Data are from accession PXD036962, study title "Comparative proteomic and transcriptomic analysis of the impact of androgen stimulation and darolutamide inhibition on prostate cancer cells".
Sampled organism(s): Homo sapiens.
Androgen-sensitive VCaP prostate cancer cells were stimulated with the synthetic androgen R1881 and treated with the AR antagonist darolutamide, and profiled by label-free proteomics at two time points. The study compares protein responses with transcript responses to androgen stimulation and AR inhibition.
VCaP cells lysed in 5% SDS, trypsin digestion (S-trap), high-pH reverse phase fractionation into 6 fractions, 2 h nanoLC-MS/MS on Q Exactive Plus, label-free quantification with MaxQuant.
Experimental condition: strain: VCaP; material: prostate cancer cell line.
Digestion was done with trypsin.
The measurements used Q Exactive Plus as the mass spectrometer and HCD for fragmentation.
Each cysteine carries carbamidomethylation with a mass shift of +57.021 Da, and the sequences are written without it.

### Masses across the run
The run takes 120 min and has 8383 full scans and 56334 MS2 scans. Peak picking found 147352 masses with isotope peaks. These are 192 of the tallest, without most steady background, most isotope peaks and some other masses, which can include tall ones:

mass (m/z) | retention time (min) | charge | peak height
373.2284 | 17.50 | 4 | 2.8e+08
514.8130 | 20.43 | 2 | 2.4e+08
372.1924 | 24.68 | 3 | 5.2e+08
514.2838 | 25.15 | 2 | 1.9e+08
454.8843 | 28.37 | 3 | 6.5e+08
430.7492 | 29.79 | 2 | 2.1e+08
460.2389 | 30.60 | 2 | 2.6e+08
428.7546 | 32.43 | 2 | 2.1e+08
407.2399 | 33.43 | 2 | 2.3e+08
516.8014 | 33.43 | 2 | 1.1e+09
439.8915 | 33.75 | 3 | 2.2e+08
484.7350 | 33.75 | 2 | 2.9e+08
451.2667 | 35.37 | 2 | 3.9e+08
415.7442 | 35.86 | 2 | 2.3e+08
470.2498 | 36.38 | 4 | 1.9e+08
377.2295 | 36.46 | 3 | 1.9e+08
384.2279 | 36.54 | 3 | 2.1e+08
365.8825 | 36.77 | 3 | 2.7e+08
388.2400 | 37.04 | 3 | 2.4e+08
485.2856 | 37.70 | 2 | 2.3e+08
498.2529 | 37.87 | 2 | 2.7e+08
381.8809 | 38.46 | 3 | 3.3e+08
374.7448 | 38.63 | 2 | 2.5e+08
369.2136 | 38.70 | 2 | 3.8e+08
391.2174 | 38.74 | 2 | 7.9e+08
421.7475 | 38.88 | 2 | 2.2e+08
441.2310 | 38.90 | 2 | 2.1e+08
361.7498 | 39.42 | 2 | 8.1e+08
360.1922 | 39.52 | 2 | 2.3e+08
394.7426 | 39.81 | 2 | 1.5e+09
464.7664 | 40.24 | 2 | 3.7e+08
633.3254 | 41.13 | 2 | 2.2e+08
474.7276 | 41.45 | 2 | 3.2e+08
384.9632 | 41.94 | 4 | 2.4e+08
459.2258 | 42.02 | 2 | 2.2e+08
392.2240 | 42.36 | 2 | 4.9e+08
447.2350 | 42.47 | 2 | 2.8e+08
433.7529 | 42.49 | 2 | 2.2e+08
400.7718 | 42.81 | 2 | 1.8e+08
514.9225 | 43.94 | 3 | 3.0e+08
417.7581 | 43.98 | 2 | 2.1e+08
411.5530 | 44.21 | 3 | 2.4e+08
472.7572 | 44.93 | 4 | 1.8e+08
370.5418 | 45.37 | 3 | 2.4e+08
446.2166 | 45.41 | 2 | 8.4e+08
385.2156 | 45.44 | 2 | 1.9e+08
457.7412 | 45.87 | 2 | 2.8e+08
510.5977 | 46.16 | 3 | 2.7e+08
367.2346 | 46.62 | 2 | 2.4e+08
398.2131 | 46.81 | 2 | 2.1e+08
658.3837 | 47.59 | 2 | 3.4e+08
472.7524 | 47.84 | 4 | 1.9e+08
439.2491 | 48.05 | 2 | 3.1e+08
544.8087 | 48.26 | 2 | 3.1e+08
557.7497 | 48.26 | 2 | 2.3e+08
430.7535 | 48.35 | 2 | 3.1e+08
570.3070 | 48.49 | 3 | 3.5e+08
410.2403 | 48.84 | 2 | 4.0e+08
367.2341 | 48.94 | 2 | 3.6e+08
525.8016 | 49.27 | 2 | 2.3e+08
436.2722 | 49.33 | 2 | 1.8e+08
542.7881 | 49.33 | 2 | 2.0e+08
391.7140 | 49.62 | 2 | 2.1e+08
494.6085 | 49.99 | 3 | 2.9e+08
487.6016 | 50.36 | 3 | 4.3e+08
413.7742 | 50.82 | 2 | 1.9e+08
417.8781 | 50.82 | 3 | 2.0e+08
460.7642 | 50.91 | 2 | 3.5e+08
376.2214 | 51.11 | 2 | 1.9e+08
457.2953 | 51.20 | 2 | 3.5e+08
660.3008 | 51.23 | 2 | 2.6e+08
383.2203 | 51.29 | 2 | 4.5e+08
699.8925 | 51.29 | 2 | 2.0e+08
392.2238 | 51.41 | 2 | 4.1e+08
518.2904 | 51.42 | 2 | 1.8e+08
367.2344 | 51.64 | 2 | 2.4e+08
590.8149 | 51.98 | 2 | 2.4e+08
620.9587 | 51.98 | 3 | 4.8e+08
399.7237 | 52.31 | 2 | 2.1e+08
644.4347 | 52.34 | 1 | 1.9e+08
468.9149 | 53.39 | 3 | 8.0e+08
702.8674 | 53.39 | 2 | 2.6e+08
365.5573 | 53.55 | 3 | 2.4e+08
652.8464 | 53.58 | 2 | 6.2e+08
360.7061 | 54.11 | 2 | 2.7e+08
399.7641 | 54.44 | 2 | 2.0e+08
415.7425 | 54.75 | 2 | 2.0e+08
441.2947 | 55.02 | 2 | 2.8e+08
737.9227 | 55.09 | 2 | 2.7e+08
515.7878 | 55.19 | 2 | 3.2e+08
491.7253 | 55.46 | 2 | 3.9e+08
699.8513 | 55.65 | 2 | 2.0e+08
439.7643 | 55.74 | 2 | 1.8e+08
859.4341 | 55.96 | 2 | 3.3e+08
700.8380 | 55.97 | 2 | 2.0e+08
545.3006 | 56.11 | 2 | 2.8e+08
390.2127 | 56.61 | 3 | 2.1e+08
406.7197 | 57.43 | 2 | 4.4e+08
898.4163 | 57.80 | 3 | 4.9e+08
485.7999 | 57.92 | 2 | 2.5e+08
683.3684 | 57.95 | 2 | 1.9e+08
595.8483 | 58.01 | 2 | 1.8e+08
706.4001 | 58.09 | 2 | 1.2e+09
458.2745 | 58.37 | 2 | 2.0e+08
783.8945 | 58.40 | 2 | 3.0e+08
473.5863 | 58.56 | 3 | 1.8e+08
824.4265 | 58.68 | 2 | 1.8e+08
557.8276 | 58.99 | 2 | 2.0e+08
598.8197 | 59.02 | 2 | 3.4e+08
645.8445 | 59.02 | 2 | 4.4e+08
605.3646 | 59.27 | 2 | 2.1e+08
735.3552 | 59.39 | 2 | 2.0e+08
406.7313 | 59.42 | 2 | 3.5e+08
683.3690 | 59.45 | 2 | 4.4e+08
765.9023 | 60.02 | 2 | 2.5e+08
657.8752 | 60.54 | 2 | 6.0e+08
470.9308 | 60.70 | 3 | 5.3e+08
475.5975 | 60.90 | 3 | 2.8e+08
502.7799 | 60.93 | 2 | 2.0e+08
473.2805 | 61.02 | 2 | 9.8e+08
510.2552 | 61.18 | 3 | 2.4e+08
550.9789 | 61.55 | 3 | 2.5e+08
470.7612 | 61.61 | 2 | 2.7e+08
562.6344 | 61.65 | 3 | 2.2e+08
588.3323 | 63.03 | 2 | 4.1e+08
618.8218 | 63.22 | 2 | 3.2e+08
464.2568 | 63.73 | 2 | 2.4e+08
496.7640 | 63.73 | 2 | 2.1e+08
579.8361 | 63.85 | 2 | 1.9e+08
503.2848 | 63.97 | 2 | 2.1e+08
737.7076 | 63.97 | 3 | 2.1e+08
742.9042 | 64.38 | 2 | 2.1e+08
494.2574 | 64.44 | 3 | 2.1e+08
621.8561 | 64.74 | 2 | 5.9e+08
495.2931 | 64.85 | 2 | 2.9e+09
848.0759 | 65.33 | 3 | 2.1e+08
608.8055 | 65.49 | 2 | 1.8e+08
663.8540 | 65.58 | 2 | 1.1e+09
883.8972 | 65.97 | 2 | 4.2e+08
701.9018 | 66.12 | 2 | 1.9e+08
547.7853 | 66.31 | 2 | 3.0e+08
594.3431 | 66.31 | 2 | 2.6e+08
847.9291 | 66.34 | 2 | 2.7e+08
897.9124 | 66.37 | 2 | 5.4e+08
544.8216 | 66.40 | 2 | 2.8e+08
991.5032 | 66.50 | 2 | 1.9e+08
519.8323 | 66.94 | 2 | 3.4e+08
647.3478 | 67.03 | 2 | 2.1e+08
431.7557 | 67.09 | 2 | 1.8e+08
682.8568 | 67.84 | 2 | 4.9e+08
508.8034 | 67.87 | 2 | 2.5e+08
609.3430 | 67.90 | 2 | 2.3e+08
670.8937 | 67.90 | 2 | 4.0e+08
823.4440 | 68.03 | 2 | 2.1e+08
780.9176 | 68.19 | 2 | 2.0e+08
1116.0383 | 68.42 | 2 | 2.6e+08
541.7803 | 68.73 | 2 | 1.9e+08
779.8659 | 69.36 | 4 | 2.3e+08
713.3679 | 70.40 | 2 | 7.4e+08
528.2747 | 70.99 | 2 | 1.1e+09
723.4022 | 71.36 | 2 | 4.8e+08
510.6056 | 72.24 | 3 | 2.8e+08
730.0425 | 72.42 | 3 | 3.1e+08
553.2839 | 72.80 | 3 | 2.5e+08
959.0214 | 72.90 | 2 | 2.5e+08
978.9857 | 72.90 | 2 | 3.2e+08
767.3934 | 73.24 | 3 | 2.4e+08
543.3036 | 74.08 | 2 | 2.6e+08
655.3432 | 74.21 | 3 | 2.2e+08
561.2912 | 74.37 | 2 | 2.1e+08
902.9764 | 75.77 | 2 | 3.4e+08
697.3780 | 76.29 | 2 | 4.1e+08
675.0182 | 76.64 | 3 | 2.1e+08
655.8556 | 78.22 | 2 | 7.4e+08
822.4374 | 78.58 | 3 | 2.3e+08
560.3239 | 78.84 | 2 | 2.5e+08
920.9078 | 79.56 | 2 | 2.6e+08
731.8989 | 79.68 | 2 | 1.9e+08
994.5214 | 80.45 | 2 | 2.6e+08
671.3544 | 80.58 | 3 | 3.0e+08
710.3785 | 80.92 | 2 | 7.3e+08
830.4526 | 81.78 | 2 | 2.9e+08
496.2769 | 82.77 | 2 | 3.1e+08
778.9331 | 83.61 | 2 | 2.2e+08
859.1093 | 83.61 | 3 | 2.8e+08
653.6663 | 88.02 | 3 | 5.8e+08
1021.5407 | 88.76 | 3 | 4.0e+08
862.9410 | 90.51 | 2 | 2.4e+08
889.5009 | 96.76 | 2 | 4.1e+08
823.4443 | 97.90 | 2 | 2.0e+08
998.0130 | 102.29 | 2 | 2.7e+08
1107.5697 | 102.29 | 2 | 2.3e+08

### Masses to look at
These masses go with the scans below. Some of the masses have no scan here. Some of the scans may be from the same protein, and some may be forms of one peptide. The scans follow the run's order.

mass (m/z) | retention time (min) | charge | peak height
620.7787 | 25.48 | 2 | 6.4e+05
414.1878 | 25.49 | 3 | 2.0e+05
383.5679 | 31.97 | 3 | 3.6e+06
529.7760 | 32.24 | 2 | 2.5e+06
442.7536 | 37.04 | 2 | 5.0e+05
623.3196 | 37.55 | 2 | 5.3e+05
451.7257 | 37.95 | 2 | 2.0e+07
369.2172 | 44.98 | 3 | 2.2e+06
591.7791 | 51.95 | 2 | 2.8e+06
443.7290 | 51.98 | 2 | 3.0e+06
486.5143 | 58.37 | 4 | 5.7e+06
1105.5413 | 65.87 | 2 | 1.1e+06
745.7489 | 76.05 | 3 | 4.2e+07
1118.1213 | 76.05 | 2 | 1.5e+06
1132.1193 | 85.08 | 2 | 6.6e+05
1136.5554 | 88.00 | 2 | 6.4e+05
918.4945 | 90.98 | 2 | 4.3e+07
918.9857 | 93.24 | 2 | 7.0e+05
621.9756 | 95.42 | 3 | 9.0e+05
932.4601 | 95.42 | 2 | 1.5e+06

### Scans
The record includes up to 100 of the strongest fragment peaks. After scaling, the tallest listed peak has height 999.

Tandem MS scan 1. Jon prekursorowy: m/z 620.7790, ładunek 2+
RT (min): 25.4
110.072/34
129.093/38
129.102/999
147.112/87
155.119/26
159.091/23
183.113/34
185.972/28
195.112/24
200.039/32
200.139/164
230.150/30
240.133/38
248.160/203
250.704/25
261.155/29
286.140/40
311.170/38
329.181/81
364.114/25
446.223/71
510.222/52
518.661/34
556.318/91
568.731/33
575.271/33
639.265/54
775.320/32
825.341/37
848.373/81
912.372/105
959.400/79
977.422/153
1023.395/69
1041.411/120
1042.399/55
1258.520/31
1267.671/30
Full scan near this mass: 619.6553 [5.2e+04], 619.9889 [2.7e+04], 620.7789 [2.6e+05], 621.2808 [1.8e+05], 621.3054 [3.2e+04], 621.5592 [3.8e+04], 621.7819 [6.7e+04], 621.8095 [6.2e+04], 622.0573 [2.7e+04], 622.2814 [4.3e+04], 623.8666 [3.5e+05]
Peptide call: AKESWEM(+15.99)DTK (confidence 99%)
Explained peaks:
y1 147.112
y2 248.160
y4 510.222
y5 639.265
y6 825.341
y7 912.372
y8 1041.411
b2 200.139
b3 329.181
y1-H2O 129.102
y2-H2O 230.150
y4-CH4SO 446.223
y7-CH4SO 848.373
y8-CH4SO 977.422
b2-NH3 183.113
b3-H2O 311.170
internal M(+15.99)DT 364.114
immonium W 159.091

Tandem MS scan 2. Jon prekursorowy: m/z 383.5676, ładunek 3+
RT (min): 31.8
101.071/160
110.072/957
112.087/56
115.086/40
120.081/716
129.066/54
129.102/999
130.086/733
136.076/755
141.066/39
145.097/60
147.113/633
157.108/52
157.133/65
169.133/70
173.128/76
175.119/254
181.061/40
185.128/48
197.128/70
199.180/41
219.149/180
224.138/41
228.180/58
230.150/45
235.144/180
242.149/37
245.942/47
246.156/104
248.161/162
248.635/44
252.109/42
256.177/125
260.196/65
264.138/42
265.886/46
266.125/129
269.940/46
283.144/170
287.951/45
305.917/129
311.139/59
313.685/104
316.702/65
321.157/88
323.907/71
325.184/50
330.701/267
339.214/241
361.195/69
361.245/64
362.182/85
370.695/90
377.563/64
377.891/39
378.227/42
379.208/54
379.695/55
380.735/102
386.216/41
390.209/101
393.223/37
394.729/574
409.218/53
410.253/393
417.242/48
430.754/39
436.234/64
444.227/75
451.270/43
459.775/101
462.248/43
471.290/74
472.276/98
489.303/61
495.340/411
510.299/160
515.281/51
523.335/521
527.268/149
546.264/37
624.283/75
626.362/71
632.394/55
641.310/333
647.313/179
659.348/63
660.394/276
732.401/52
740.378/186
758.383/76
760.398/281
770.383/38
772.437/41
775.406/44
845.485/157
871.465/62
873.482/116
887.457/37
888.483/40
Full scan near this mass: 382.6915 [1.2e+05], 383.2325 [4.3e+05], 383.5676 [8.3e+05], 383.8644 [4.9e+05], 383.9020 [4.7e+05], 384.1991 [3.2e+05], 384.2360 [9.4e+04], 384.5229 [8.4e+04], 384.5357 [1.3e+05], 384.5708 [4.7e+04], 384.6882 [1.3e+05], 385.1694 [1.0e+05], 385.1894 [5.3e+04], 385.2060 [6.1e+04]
Peptide call: RVPGLHQLTK (confidence 99%)
Explained peaks:
y1 147.113
y2 248.161
y3 361.245
y4 489.303
y5 626.362
y5++ 313.685
b2 256.177
b4 410.253
b5 523.335
b6 660.394
b6++ 330.701
b7++ 394.729
b8++ 451.270
y1-H2O 129.102
y1-NH3 130.086
y2-H2O 230.150
y4-H2O 471.290
y4-NH3 472.276
b2-NH3++ 120.081
b4-NH3 393.223
b7-NH3++ 386.216
a2 228.180
a5 495.340
parent-H2O+++ 377.563
parent-NH3+++ 377.891
internal VP-CO 169.133
internal VP 197.128
internal QL 242.149
internal HQ 266.125
internal LHQ 379.208
immonium Q 101.071
immonium H 110.072
immonium R-NH3 112.087
parent-NH3+++ M+1 378.227
Likely co-fragmented peptide: VYFVNHNTR [z=3] - y1 175.119, y3 390.209, y4 527.268, y5 641.310, y6 740.378

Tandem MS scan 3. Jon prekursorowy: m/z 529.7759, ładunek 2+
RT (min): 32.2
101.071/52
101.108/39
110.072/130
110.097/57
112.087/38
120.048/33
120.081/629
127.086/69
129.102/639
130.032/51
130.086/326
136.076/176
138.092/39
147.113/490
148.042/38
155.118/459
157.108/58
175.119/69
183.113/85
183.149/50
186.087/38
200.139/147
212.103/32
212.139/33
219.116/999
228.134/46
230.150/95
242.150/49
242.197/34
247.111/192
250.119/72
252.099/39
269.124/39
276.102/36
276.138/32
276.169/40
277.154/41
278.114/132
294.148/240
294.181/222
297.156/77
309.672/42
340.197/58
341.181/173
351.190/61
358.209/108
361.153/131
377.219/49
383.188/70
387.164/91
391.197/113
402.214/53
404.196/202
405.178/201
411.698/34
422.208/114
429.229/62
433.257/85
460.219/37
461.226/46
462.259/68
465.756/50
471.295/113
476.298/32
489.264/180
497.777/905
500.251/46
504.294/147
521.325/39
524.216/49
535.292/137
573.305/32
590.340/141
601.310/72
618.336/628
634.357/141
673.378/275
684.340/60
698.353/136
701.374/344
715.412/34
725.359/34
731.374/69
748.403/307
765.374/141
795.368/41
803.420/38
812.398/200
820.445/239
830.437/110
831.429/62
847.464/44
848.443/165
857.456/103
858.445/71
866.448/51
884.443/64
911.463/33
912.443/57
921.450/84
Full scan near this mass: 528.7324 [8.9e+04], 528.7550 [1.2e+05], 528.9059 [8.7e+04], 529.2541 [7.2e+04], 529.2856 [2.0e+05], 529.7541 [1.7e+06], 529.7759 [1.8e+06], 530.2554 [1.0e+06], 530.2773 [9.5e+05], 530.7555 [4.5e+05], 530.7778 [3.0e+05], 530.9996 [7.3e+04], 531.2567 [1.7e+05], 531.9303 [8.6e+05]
Peptide call: RIYANM(+15.99)FK (confidence 99%)
Explained peaks:
y1 147.113
y2 294.181
b3 433.257
b4 504.294
b5 618.336
b5++ 309.672
b6 765.374
b6++ 383.188
b7 912.443
y1-H2O 129.102
y1-NH3 130.086
y2-H2O 276.169
y2-NH3 277.154
y3-CH4SO 377.219
y6-CH4SO 725.359
b5-NH3 601.310
b6-CH4SO 701.374
b7-CH4SO 848.443
a2 242.197
a4 476.298
a5 590.340
a7 884.443
parent-CH4SO++ 497.777
immonium K 101.108
immonium R-NH3 112.087
immonium F 120.081
immonium Y 136.076
Likely co-fragmented peptide: M(+15.99)VNYIQM(+15.99)K [z=2] - b2 247.111, y2 294.148, b3 361.153, y3 422.208, b4 524.216, y4 535.292, y5 698.353, y6 812.398, y7 911.463

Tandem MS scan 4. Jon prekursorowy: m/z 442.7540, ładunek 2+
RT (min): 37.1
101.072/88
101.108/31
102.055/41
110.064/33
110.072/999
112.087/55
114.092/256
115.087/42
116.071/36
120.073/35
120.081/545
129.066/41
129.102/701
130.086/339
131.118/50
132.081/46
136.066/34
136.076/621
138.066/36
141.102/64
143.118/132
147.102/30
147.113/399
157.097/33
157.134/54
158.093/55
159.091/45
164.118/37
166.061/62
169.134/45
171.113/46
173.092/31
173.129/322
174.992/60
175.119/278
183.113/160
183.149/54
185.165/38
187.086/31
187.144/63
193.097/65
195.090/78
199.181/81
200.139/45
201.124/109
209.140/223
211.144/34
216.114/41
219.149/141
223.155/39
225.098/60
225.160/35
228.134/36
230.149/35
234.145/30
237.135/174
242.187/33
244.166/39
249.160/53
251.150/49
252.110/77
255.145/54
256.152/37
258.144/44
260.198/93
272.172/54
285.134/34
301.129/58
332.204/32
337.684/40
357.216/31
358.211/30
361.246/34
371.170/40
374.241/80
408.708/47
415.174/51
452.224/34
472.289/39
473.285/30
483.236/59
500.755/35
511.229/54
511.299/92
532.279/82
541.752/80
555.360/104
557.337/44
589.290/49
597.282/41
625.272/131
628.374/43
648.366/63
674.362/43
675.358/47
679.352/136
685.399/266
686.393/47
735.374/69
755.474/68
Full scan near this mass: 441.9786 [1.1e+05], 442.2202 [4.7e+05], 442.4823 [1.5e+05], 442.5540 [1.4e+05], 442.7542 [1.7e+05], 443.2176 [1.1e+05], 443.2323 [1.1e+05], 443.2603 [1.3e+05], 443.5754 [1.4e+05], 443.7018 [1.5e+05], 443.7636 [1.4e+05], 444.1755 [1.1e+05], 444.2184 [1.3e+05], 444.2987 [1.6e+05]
Peptide call: HVWTTLK (confidence 95%)
Explained peaks:
y1 147.113
y2 260.198
y3 361.246
y5 648.366
b2 237.135
y1-H2O 129.102
y1-NH3 130.086
y2-H2O 242.187
a2 209.140
immonium K 101.108
immonium H 110.072
immonium W 159.091

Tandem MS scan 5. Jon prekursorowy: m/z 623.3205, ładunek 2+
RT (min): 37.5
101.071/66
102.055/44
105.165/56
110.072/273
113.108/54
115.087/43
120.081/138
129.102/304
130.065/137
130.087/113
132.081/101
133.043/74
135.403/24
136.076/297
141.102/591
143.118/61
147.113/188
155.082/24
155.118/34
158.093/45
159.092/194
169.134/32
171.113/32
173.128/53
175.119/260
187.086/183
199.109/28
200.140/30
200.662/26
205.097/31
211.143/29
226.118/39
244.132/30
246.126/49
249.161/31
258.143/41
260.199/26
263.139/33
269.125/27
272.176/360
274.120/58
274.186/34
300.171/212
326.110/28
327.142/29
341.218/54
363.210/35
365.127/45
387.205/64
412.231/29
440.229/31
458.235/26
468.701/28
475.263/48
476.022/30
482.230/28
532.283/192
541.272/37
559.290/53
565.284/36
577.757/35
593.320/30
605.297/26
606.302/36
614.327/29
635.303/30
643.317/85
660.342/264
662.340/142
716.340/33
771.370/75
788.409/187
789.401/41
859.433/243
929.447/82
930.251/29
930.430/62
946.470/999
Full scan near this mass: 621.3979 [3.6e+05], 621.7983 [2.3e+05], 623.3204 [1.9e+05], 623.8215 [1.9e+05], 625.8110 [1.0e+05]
Peptide call: LWSAQQGNSVR (confidence 99%)
Explained peaks:
y1 175.119
y2 274.186
y4 475.263
y5 532.283
y6 660.342
y7 788.409
y8 859.433
y9 946.470
b2 300.171
b3 387.205
b4 458.235
b7 771.370
y1-NH3 158.093
y6-NH3 643.317
y9-NH3 929.447
b4-H2O 440.229
a2 272.176
internal WS-CO 246.126
internal WS 274.120
immonium Q 101.071
immonium W 159.092

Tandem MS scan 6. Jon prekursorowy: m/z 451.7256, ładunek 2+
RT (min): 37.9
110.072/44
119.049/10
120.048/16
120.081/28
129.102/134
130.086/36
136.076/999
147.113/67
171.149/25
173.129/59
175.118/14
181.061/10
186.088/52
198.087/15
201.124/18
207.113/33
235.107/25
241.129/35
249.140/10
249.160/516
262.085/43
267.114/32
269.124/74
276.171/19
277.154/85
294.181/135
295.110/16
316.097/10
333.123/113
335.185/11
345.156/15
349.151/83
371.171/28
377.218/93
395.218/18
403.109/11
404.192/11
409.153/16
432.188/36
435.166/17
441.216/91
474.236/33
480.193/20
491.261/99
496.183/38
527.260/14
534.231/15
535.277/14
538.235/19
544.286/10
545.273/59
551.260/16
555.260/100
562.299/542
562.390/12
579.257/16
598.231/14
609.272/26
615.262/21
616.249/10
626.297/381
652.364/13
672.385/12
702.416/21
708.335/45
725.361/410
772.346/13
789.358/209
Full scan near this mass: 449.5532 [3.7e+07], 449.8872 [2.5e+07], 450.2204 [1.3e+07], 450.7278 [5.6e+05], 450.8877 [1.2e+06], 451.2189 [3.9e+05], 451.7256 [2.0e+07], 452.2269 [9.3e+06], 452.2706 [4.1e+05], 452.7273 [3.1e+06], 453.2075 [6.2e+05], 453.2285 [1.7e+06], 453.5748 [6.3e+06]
Against scan 3, this peptide measures about 156.10 Da lighter. Recurring here: scan 3's y1 and y2. Moved by the same mass: scan 3's b3 to 277.154 (b2 here), b6 to 609.272 (b5 here).
Peptide call: IYANM(+15.99)FK (confidence 99%)
Explained peaks:
y1 147.113
y2 294.181
y3 441.216
y4 555.260
y5 626.297
y6 789.358
b2 277.154
b5 609.272
y1-H2O 129.102
y1-NH3 130.086
y2-H2O 276.171
y3-CH4SO 377.218
y4-CH4SO 491.261
y4-NH3 538.235
y5-CH4SO 562.299
y6-CH4SO 725.361
b5-CH4SO 545.273
a2 249.160
internal AN 186.088
internal YA-CO 207.113
internal YA 235.107
internal NM(+15.99) 262.085
internal M(+15.99)F-CO 267.114
internal M(+15.99)F 295.110
internal ANM(+15.99) 333.123
internal YAN 349.151
internal NM(+15.99)F 409.153
internal ANM(+15.99)F 480.193
internal YANM(+15.99) 496.183
immonium F 120.081
immonium Y 136.076

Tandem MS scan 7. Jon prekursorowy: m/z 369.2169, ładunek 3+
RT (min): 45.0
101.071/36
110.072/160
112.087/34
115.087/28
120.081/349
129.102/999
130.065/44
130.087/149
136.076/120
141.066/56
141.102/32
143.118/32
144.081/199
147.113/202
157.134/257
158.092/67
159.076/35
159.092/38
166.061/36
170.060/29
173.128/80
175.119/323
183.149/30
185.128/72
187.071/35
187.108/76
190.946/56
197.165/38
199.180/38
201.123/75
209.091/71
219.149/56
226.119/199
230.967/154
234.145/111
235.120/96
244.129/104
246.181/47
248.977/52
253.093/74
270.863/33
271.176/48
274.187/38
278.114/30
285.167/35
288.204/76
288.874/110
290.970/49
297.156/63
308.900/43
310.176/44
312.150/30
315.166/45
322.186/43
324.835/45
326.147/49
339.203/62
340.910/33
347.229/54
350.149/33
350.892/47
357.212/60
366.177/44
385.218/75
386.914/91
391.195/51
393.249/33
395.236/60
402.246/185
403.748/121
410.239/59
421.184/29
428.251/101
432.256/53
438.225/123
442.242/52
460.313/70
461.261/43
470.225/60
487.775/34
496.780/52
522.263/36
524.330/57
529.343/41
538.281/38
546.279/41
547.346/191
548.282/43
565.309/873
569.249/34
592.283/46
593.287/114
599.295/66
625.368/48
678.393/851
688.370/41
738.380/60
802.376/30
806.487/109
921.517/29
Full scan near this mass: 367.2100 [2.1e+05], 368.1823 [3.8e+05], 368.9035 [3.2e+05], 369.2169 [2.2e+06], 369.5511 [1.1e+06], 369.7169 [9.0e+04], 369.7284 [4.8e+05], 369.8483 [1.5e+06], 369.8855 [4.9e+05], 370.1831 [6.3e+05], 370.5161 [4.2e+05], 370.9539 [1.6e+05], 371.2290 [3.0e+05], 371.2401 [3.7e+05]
Peptide call: LADKLYNLR (confidence 99%)
Explained peaks:
y1 175.119
y2 288.204
y3 402.246
y4 565.309
y5 678.393
y6 806.487
y6++ 403.748
y7 921.517
y7++ 461.261
y8++ 496.780
b2 185.128
b4 428.251
y1-NH3 158.092
y3-NH3 385.218
y4-NH3 548.282
y6-NH3++ 395.236
y8-H2O++ 487.775
b4-H2O 410.239
a2 157.134
internal ADK 315.166
internal DKL 357.212
internal LYN 391.195
immonium R-NH3 112.087
immonium Y 136.076

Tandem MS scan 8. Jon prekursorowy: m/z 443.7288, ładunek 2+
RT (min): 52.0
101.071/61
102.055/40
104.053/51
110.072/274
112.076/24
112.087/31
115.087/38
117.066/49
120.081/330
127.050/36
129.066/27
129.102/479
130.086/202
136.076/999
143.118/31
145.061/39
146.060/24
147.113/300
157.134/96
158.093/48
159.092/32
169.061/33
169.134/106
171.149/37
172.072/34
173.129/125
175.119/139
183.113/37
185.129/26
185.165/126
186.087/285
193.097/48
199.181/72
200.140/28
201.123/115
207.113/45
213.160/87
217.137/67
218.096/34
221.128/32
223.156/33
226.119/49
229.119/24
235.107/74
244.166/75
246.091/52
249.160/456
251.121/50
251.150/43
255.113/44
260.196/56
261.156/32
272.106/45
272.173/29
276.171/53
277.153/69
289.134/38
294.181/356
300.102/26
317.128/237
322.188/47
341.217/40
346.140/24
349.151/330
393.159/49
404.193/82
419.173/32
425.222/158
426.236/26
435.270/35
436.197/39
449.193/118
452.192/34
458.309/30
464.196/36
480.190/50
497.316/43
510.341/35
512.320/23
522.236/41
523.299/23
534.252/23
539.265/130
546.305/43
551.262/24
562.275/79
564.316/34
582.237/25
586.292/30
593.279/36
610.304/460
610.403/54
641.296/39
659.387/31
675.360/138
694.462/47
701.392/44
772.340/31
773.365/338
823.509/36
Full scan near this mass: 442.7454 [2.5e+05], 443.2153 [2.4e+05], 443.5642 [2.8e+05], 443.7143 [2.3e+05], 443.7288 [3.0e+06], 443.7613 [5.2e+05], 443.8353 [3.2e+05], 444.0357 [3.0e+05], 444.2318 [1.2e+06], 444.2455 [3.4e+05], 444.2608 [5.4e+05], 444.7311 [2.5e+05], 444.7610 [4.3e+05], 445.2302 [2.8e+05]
Compared with scan 6, this peptide measures about 15.99 Da lighter. The peaks in common include scan 6's b2, y1 and y2. Moved by the same mass: scan 6's b5 to 593.279, y3 to 425.222, y4 to 539.265, y5 to 610.304, y6 to 773.365.
Peptide call: IYANMFK (confidence 99%)
Explained peaks:
y1 147.113
y2 294.181
y3 425.222
y4 539.265
y5 610.304
y6 773.365
b2 277.153
b5 593.279
y1-H2O 129.102
y1-NH3 130.086
y2-H2O 276.171
y4-NH3 522.236
a2 249.160
internal AN-CO 158.093
internal AN 186.087
internal YA-CO 207.113
internal NM-CO 218.096
internal YA 235.107
internal NM 246.091
internal ANM 317.128
internal YAN 349.151
internal NMF 393.159
internal ANMF 464.196
internal YANM 480.190
immonium M 104.053
immonium F 120.081
immonium Y 136.076

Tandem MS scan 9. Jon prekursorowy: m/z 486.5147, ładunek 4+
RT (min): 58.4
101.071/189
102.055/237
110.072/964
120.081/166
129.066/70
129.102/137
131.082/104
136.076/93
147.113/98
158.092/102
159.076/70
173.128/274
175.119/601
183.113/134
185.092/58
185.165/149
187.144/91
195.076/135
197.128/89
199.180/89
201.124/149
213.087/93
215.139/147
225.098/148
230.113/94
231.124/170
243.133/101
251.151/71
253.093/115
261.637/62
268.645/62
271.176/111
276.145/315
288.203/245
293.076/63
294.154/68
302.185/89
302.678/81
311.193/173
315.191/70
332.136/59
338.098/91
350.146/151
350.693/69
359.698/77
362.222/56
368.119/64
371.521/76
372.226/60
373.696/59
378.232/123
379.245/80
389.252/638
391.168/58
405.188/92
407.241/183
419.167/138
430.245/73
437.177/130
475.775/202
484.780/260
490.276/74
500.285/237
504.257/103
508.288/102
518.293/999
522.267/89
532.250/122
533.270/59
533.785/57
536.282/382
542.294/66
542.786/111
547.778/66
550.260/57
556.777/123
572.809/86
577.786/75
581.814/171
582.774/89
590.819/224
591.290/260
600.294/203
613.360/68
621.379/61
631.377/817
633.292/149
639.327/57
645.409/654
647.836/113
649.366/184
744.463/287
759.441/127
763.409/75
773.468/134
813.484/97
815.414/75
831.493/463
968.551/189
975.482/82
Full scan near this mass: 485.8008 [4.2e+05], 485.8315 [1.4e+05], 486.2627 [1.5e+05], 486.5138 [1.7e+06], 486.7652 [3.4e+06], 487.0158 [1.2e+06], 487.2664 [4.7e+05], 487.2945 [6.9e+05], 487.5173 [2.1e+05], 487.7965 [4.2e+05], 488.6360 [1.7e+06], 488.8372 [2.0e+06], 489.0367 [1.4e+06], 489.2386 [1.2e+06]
Peptide call: (+27.99)-KHLEINPDHSIIETLR (confidence 80%)
Explained peaks:
y1 175.119
y2 288.203
y3 389.252
y4 518.293
y5 631.377
y6 744.463
y7 831.493
y8 968.551
y8++ 484.780
y9++ 542.294
y10++ 590.819
y11++ 647.836
b2 294.154
b3 407.241
b4 536.282
b4++ 268.645
b5 649.366
b6 763.409
b8 975.482
b9++ 556.777
b9+++ 371.521
b10++ 600.294
y1-NH3 158.092
y2-NH3 271.176
y3-NH3 372.226
y4-H2O 500.285
y5-H2O 613.360
y7-H2O 813.484
y8-H2O++ 475.775
y9-NH3++ 533.785
y10-H2O++ 581.814
y11-NH3++ 639.327
b2-H2O 276.145
b6-NH3++ 373.696
b9-H2O++ 547.778
b10-H2O++ 591.290
a1 129.102
a3 379.245
a4 508.288
internal SI-CO 173.128
internal SI-H2O 183.113
internal PD-CO 185.092
internal TL-CO 187.144
internal TL-H2O 197.128
internal SI 201.124
internal PD 213.087
internal TL 215.139
internal HS 225.098
internal LE 243.133
internal HL 251.151
internal DH 253.093
internal PDH 350.146
internal PDHS 437.177
internal PDHSI 550.260
immonium E 102.055
immonium H 110.072

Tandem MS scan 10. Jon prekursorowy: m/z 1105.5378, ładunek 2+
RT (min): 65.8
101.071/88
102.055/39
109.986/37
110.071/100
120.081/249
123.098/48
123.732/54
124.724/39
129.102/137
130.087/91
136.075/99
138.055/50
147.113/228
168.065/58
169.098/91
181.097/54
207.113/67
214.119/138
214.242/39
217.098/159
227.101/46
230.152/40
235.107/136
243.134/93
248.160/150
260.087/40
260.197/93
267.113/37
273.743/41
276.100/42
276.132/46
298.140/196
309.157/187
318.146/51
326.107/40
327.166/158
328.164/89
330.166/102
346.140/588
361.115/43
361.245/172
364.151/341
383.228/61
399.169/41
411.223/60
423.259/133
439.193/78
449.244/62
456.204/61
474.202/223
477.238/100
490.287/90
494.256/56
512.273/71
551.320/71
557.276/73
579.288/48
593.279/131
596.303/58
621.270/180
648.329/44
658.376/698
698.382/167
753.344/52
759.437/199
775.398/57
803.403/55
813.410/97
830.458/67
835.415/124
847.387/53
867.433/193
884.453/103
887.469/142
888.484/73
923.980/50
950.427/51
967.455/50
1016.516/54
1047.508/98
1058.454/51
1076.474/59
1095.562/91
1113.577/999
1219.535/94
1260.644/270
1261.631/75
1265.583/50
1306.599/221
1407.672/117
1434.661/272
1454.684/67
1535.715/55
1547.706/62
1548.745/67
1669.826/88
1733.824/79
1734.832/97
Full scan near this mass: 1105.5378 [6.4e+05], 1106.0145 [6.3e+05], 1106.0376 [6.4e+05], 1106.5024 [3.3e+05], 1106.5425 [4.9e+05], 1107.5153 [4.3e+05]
Peptide call: FSELPTQM(+15.99)FPEGATPAEITK (confidence 99%)
Explained peaks:
y1 147.113
y2 248.160
y3 361.245
y4 490.287
y6 658.376
y7 759.437
y8 830.458
y9 887.469
y10 1016.516
y11 1113.577
y12 1260.644
y13 1407.672
y14 1535.715
y16 1733.824
y16++ 867.433
y17++ 923.980
b2 235.107
b3 364.151
b4 477.238
b7 803.403
b8 950.427
y1-H2O 129.102
y1-NH3 130.087
y2-H2O 230.152
y11-H2O 1095.562
b2-H2O 217.098
b3-H2O 346.140
a2 207.113
a7 775.398
internal PA 169.098
internal PE 227.101
internal EL 243.134
internal QM(+15.99) 276.100
internal PAE 298.140
internal PTQ-H2O 309.157
internal PTQ 327.166
internal SEL 330.166
internal PAEI 411.223
internal PTQM(+15.99) 474.202
internal PAEIT 512.273
internal PTQM(+15.99)F 621.270
immonium Q 101.071
immonium E 102.055
immonium F 120.081
y16 M+1 1734.832

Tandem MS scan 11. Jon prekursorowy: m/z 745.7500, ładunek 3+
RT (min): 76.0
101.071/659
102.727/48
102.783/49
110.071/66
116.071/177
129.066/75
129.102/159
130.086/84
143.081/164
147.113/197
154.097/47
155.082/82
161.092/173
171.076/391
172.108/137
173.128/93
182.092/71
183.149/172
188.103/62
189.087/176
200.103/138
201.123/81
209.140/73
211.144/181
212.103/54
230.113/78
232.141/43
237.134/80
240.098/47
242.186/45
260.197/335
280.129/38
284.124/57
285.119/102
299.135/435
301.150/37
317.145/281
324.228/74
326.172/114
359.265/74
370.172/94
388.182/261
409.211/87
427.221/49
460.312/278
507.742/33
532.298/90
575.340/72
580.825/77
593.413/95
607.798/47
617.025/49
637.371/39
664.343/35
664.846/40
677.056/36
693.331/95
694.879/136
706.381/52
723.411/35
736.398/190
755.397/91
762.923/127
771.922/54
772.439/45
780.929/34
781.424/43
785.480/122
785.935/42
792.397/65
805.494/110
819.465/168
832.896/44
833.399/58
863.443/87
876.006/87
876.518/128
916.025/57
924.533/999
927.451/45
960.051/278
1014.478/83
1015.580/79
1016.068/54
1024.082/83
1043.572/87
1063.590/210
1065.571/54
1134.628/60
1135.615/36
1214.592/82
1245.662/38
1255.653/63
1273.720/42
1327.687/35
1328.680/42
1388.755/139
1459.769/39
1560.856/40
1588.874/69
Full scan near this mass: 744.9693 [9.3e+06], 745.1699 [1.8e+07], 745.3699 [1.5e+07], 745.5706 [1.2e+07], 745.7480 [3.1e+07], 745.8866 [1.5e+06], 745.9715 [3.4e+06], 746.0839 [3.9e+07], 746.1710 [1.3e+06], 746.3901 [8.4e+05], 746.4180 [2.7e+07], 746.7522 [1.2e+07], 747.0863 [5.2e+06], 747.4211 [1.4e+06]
Peptide call: STQAPLIIRPDSGNPLDTVLK (confidence 99%)
Explained peaks:
y1 147.113
y2 260.197
y3 359.265
y4 460.312
y5 575.340
y7 785.480
y10 1043.572
y12 1255.653
y13++ 706.381
y14++ 762.923
y15++ 819.465
y16++ 876.006
y17++ 924.533
y18++ 960.051
y19++ 1024.082
b2 189.087
b3 317.145
b4 388.182
y1-H2O 129.102
y1-NH3 130.086
y2-H2O 242.186
y17-NH3++ 916.025
b2-H2O 171.076
b3-H2O 299.135
b4-H2O 370.172
a2 161.092
internal QA-CO 172.108
internal TV-CO 173.128
internal PL-CO 183.149
internal QA 200.103
internal TV 201.123
internal PL 211.144
internal NP 212.103
internal TQ 230.113
internal TQA 301.150
internal PLI 324.228
internal PLD 326.172
internal PLDT 427.221
internal PLIIR 593.413
immonium Q 101.071

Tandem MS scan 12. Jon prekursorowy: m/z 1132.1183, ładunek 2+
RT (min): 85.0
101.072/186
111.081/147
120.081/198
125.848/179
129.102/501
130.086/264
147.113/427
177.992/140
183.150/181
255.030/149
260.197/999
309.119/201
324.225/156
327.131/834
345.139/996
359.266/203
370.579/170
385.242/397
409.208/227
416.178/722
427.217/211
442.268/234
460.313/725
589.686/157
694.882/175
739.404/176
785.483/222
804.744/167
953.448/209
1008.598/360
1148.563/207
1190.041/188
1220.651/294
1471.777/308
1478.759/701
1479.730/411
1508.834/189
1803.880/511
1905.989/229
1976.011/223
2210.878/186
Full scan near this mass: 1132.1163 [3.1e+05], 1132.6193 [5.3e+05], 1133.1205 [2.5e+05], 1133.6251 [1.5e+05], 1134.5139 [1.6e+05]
Against scan 11, the neutral mass is about 27.99 Da heavier. Recurring here: that scan's y1, y2, y3, y4 and y7. Moved by the same mass: that scan's b3 to 345.139, b4 to 416.178.
Peptide call: (+27.99)-STQAPLIIRPDSGNPLDTVLK (confidence 55%); alternatively S(+27.99)TQAPLIIRPDSGNPLDTVLK (confidence 20%); alternatively ST(+27.99)QAPLIIRPDSGNPLDTVLK (confidence 10%)
These differ only in where the modification sits.
Explained peaks, taking the likeliest candidate:
y1 147.113
y2 260.197
y3 359.266
y4 460.313
y7 785.483
b3 345.139
b4 416.178
b7 739.404
b14 1478.759
y1-H2O 129.102
y1-NH3 130.086
b3-H2O 327.131
internal PLDT 427.217
immonium Q 101.072

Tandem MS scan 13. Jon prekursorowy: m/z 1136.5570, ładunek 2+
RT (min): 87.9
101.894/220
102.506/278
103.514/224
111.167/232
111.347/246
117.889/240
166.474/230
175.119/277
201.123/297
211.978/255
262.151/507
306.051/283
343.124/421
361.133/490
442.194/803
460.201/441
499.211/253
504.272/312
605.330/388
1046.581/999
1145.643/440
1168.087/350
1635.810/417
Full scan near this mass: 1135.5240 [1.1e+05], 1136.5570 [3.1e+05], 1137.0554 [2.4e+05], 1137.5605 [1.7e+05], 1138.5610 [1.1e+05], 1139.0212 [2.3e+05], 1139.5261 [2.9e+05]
Peptide call: SGDTVLYDM(+15.99)EVGSALLTLESR (confidence 90%)
Explained peaks:
y1 175.119
y2 262.151
y4 504.272
y5 605.330
y10 1046.581
y11 1145.643
b4 361.133
b5 460.201
y15-CH4SO 1635.810
b4-H2O 343.124
b5-H2O 442.194
internal TV 201.123

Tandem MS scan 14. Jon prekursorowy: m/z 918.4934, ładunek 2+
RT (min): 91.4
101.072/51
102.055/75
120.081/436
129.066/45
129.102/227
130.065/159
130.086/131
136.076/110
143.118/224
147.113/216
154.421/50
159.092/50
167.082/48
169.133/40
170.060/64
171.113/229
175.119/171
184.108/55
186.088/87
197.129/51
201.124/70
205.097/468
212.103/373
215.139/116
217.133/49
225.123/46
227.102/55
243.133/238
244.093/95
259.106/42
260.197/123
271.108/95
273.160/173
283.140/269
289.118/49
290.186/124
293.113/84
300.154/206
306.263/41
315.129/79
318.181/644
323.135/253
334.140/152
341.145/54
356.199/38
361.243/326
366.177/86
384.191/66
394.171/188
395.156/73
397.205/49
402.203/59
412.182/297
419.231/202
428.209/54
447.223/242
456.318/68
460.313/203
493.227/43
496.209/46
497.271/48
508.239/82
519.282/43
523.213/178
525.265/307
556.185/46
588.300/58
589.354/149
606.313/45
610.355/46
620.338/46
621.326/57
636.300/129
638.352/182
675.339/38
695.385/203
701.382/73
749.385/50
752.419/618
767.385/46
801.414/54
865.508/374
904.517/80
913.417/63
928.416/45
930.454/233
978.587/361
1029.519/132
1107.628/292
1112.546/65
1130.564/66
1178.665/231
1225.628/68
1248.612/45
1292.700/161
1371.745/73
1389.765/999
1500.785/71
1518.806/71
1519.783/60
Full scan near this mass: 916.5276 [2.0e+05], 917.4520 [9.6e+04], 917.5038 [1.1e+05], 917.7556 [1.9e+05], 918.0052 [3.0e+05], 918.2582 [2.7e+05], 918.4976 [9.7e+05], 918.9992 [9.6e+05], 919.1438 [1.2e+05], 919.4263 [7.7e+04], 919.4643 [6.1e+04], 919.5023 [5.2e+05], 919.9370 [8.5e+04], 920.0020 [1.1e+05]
Peptide call: FGIEPNAELIYEVTLK (confidence 99%)
Explained peaks:
y1 147.113
y2 260.197
y3 361.243
y4 460.313
y5 589.354
y6 752.419
y7 865.508
y8 978.587
y9 1107.628
y10 1178.665
y11 1292.700
y12 1389.765
y12++ 695.385
y13 1518.806
b2 205.097
b3 318.181
b4 447.223
y1-H2O 129.102
y1-NH3 130.086
y12-H2O 1371.745
y13-H2O 1500.785
a3 290.186
a4 419.231
internal GI-CO 143.118
internal GI 171.113
internal PN-CO 184.108
internal NA 186.088
internal TL-H2O 197.129
internal VT 201.124
internal PN 212.103
internal TL 215.139
internal IE-H2O 225.123
internal EP 227.102
internal IE 243.133
internal PNA 283.140
internal YE 293.113
internal GIE 300.154
internal NAE 315.129
internal EPN-H2O 323.135
internal EPN 341.145
internal GIEP 397.205
internal EPNA 412.182
internal YEVT 493.227
internal ELIY 519.282
internal PNAEL 525.265
internal PNAELI 638.352
immonium E 102.055
immonium F 120.081
immonium Y 136.076

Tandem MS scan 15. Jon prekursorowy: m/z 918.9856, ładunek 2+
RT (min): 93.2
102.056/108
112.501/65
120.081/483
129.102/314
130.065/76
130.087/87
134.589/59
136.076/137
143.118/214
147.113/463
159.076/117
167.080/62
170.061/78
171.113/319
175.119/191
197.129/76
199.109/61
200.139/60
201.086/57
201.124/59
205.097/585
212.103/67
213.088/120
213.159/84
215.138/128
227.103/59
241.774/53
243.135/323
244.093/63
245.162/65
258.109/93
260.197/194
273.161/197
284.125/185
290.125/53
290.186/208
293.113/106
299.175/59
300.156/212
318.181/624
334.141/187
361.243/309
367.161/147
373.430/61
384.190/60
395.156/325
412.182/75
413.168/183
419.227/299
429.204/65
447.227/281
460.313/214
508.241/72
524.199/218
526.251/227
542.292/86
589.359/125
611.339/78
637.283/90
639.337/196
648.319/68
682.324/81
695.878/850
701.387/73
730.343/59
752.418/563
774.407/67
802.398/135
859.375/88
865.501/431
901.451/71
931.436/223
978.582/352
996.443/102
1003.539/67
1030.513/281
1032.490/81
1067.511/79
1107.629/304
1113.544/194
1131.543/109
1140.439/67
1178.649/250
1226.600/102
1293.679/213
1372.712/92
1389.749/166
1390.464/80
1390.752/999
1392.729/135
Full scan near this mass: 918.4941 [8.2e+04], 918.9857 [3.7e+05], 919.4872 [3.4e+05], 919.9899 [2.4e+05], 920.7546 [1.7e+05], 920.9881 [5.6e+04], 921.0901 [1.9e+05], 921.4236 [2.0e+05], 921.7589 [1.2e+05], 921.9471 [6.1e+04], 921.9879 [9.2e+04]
Against scan 14, this peptide measures about 0.98 Da heavier. Shared peaks include that scan's y3, y4, y5, y6, y7, y8, y9 and y10. Moved by the same mass, divided by the ion's charge: that scan's y11 to 1293.679, y12 to 1390.752, y12++ to 695.878.
Peptide call: FGIEPN(+0.98)AELIYEVTLK (confidence 99%)
Explained peaks:
y1 147.113
y2 260.197
y3 361.243
y4 460.313
y5 589.359
y6 752.418
y7 865.501
y8 978.582
y9 1107.629
y10 1178.649
y11 1293.679
y12 1390.752
y12++ 695.878
b2 205.097
b3 318.181
b4 447.227
b7 730.343
b8 859.375
y1-H2O 129.102
y1-NH3 130.087
y12-H2O 1372.712
a3 290.186
a4 419.227
internal GI-CO 143.118
internal GI 171.113
internal TL-H2O 197.129
internal EP-CO 199.109
internal AE 201.086
internal VT 201.124
internal PN(+0.98) 213.088
internal TL 215.138
internal EP 227.103
internal IE 243.135
internal PN(+0.98)A 284.125
internal YE 293.113
internal GIE 300.156
internal EPN(+0.98)A 413.168
internal PN(+0.98)AEL 526.251
internal PN(+0.98)AELI 639.337
immonium E 102.056
immonium F 120.081
immonium Y 136.076

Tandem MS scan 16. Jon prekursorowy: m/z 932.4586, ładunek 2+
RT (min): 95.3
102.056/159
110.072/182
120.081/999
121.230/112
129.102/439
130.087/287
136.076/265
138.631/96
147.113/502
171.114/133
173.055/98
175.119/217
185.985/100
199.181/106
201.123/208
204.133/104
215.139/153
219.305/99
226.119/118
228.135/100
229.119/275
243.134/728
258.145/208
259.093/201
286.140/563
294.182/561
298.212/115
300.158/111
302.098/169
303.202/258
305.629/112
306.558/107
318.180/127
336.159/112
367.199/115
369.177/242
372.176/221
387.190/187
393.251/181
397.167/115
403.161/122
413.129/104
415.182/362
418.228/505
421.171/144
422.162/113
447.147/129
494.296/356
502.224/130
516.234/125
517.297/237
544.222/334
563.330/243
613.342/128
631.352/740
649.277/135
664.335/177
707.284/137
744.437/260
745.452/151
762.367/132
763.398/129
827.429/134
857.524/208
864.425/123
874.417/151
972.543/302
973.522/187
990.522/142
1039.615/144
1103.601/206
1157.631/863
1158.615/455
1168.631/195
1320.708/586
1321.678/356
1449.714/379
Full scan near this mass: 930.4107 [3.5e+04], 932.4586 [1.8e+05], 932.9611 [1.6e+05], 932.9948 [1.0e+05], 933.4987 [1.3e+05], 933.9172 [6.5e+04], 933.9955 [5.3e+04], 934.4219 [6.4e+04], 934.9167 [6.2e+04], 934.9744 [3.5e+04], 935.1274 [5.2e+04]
Peptide call: GDLEEYGQDLLHTVFK (confidence 99%)
Explained peaks:
y1 147.113
y2 294.182
y3 393.251
y4 494.296
y5 631.352
y6 744.437
y7 857.524
y8 972.543
y10 1157.631
y11 1320.708
y12 1449.714
b2 173.055
b3 286.140
b4 415.182
b5 544.222
b6 707.284
y1-H2O 129.102
y1-NH3 130.087
y5-H2O 613.342
b4-H2O 397.167
a3 258.145
internal TV 201.123
internal LE-CO 215.139
internal DL 229.119
internal LE 243.134
internal EE 259.093
internal LEE 372.176
immonium E 102.056
immonium H 110.072
immonium F 120.081
immonium Y 136.076
Likely co-fragmented peptide: LGFSEVELVQM(+15.99)VVDGVK [z=2] - b2 171.114, y3 303.202, b3 318.180, y4 418.228, y5 517.297, b7 762.367, y7 763.398, y9 990.522

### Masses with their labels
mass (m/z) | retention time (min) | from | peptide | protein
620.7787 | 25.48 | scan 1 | AKESWEM(+15.99)DTK | FKBP5
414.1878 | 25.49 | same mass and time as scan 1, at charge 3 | AKESWEM(+15.99)DTK | FKBP5
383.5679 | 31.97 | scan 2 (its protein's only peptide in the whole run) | RVPGLHQLTK | RPP25L (rests on one peptide)
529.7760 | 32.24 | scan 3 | RIYANM(+15.99)FK | FKBP5
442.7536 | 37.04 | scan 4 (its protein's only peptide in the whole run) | HVWTTLK | MEGF8 (rests on one peptide)
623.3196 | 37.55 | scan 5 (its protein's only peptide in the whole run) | LWSAQQGNSVR | TAF5L (rests on one peptide)
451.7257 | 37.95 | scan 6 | IYANM(+15.99)FK | FKBP5
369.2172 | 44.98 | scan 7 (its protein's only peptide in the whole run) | LADKLYNLR | HDDC3 (rests on one peptide)
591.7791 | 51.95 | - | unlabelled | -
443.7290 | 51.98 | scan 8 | IYANMFK | FKBP5
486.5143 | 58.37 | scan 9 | (+27.99)-KHLEINPDHSIIETLR (uncertain) | HSP90AA1, if the peptide is right
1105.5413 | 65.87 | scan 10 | FSELPTQM(+15.99)FPEGATPAEITK | AAR2
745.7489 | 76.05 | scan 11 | STQAPLIIRPDSGNPLDTVLK | NAMPT
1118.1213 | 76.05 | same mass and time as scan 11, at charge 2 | STQAPLIIRPDSGNPLDTVLK | NAMPT
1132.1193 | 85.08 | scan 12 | (+27.99)-STQAPLIIRPDSGNPLDTVLK (site uncertain) | NAMPT
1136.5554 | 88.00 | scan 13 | SGDTVLYDM(+15.99)EVGSALLTLESR | STRN4
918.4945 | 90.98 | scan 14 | FGIEPNAELIYEVTLK | FKBP5
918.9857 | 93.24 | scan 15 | FGIEPN(+0.98)AELIYEVTLK | FKBP5
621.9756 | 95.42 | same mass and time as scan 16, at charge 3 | GDLEEYGQDLLHTVFK | NAMPT
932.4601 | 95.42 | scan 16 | GDLEEYGQDLLHTVFK | NAMPT

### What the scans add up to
- Scans 1, 3, 6, 8, 14 and 15: 4 peptides of Peptidyl-prolyl cis-trans isomerase FKBP5 (FKBP5, Q13451). These scans cover residues 233-248, 253-262 and 407-414 of its 457 residues.
- Scans 11, 12 and 16: 2 peptides of Nicotinamide phosphoribosyltransferase (NAMPT, P43490). These scans cover residues 303-323 and 448-463 of its 491 residues.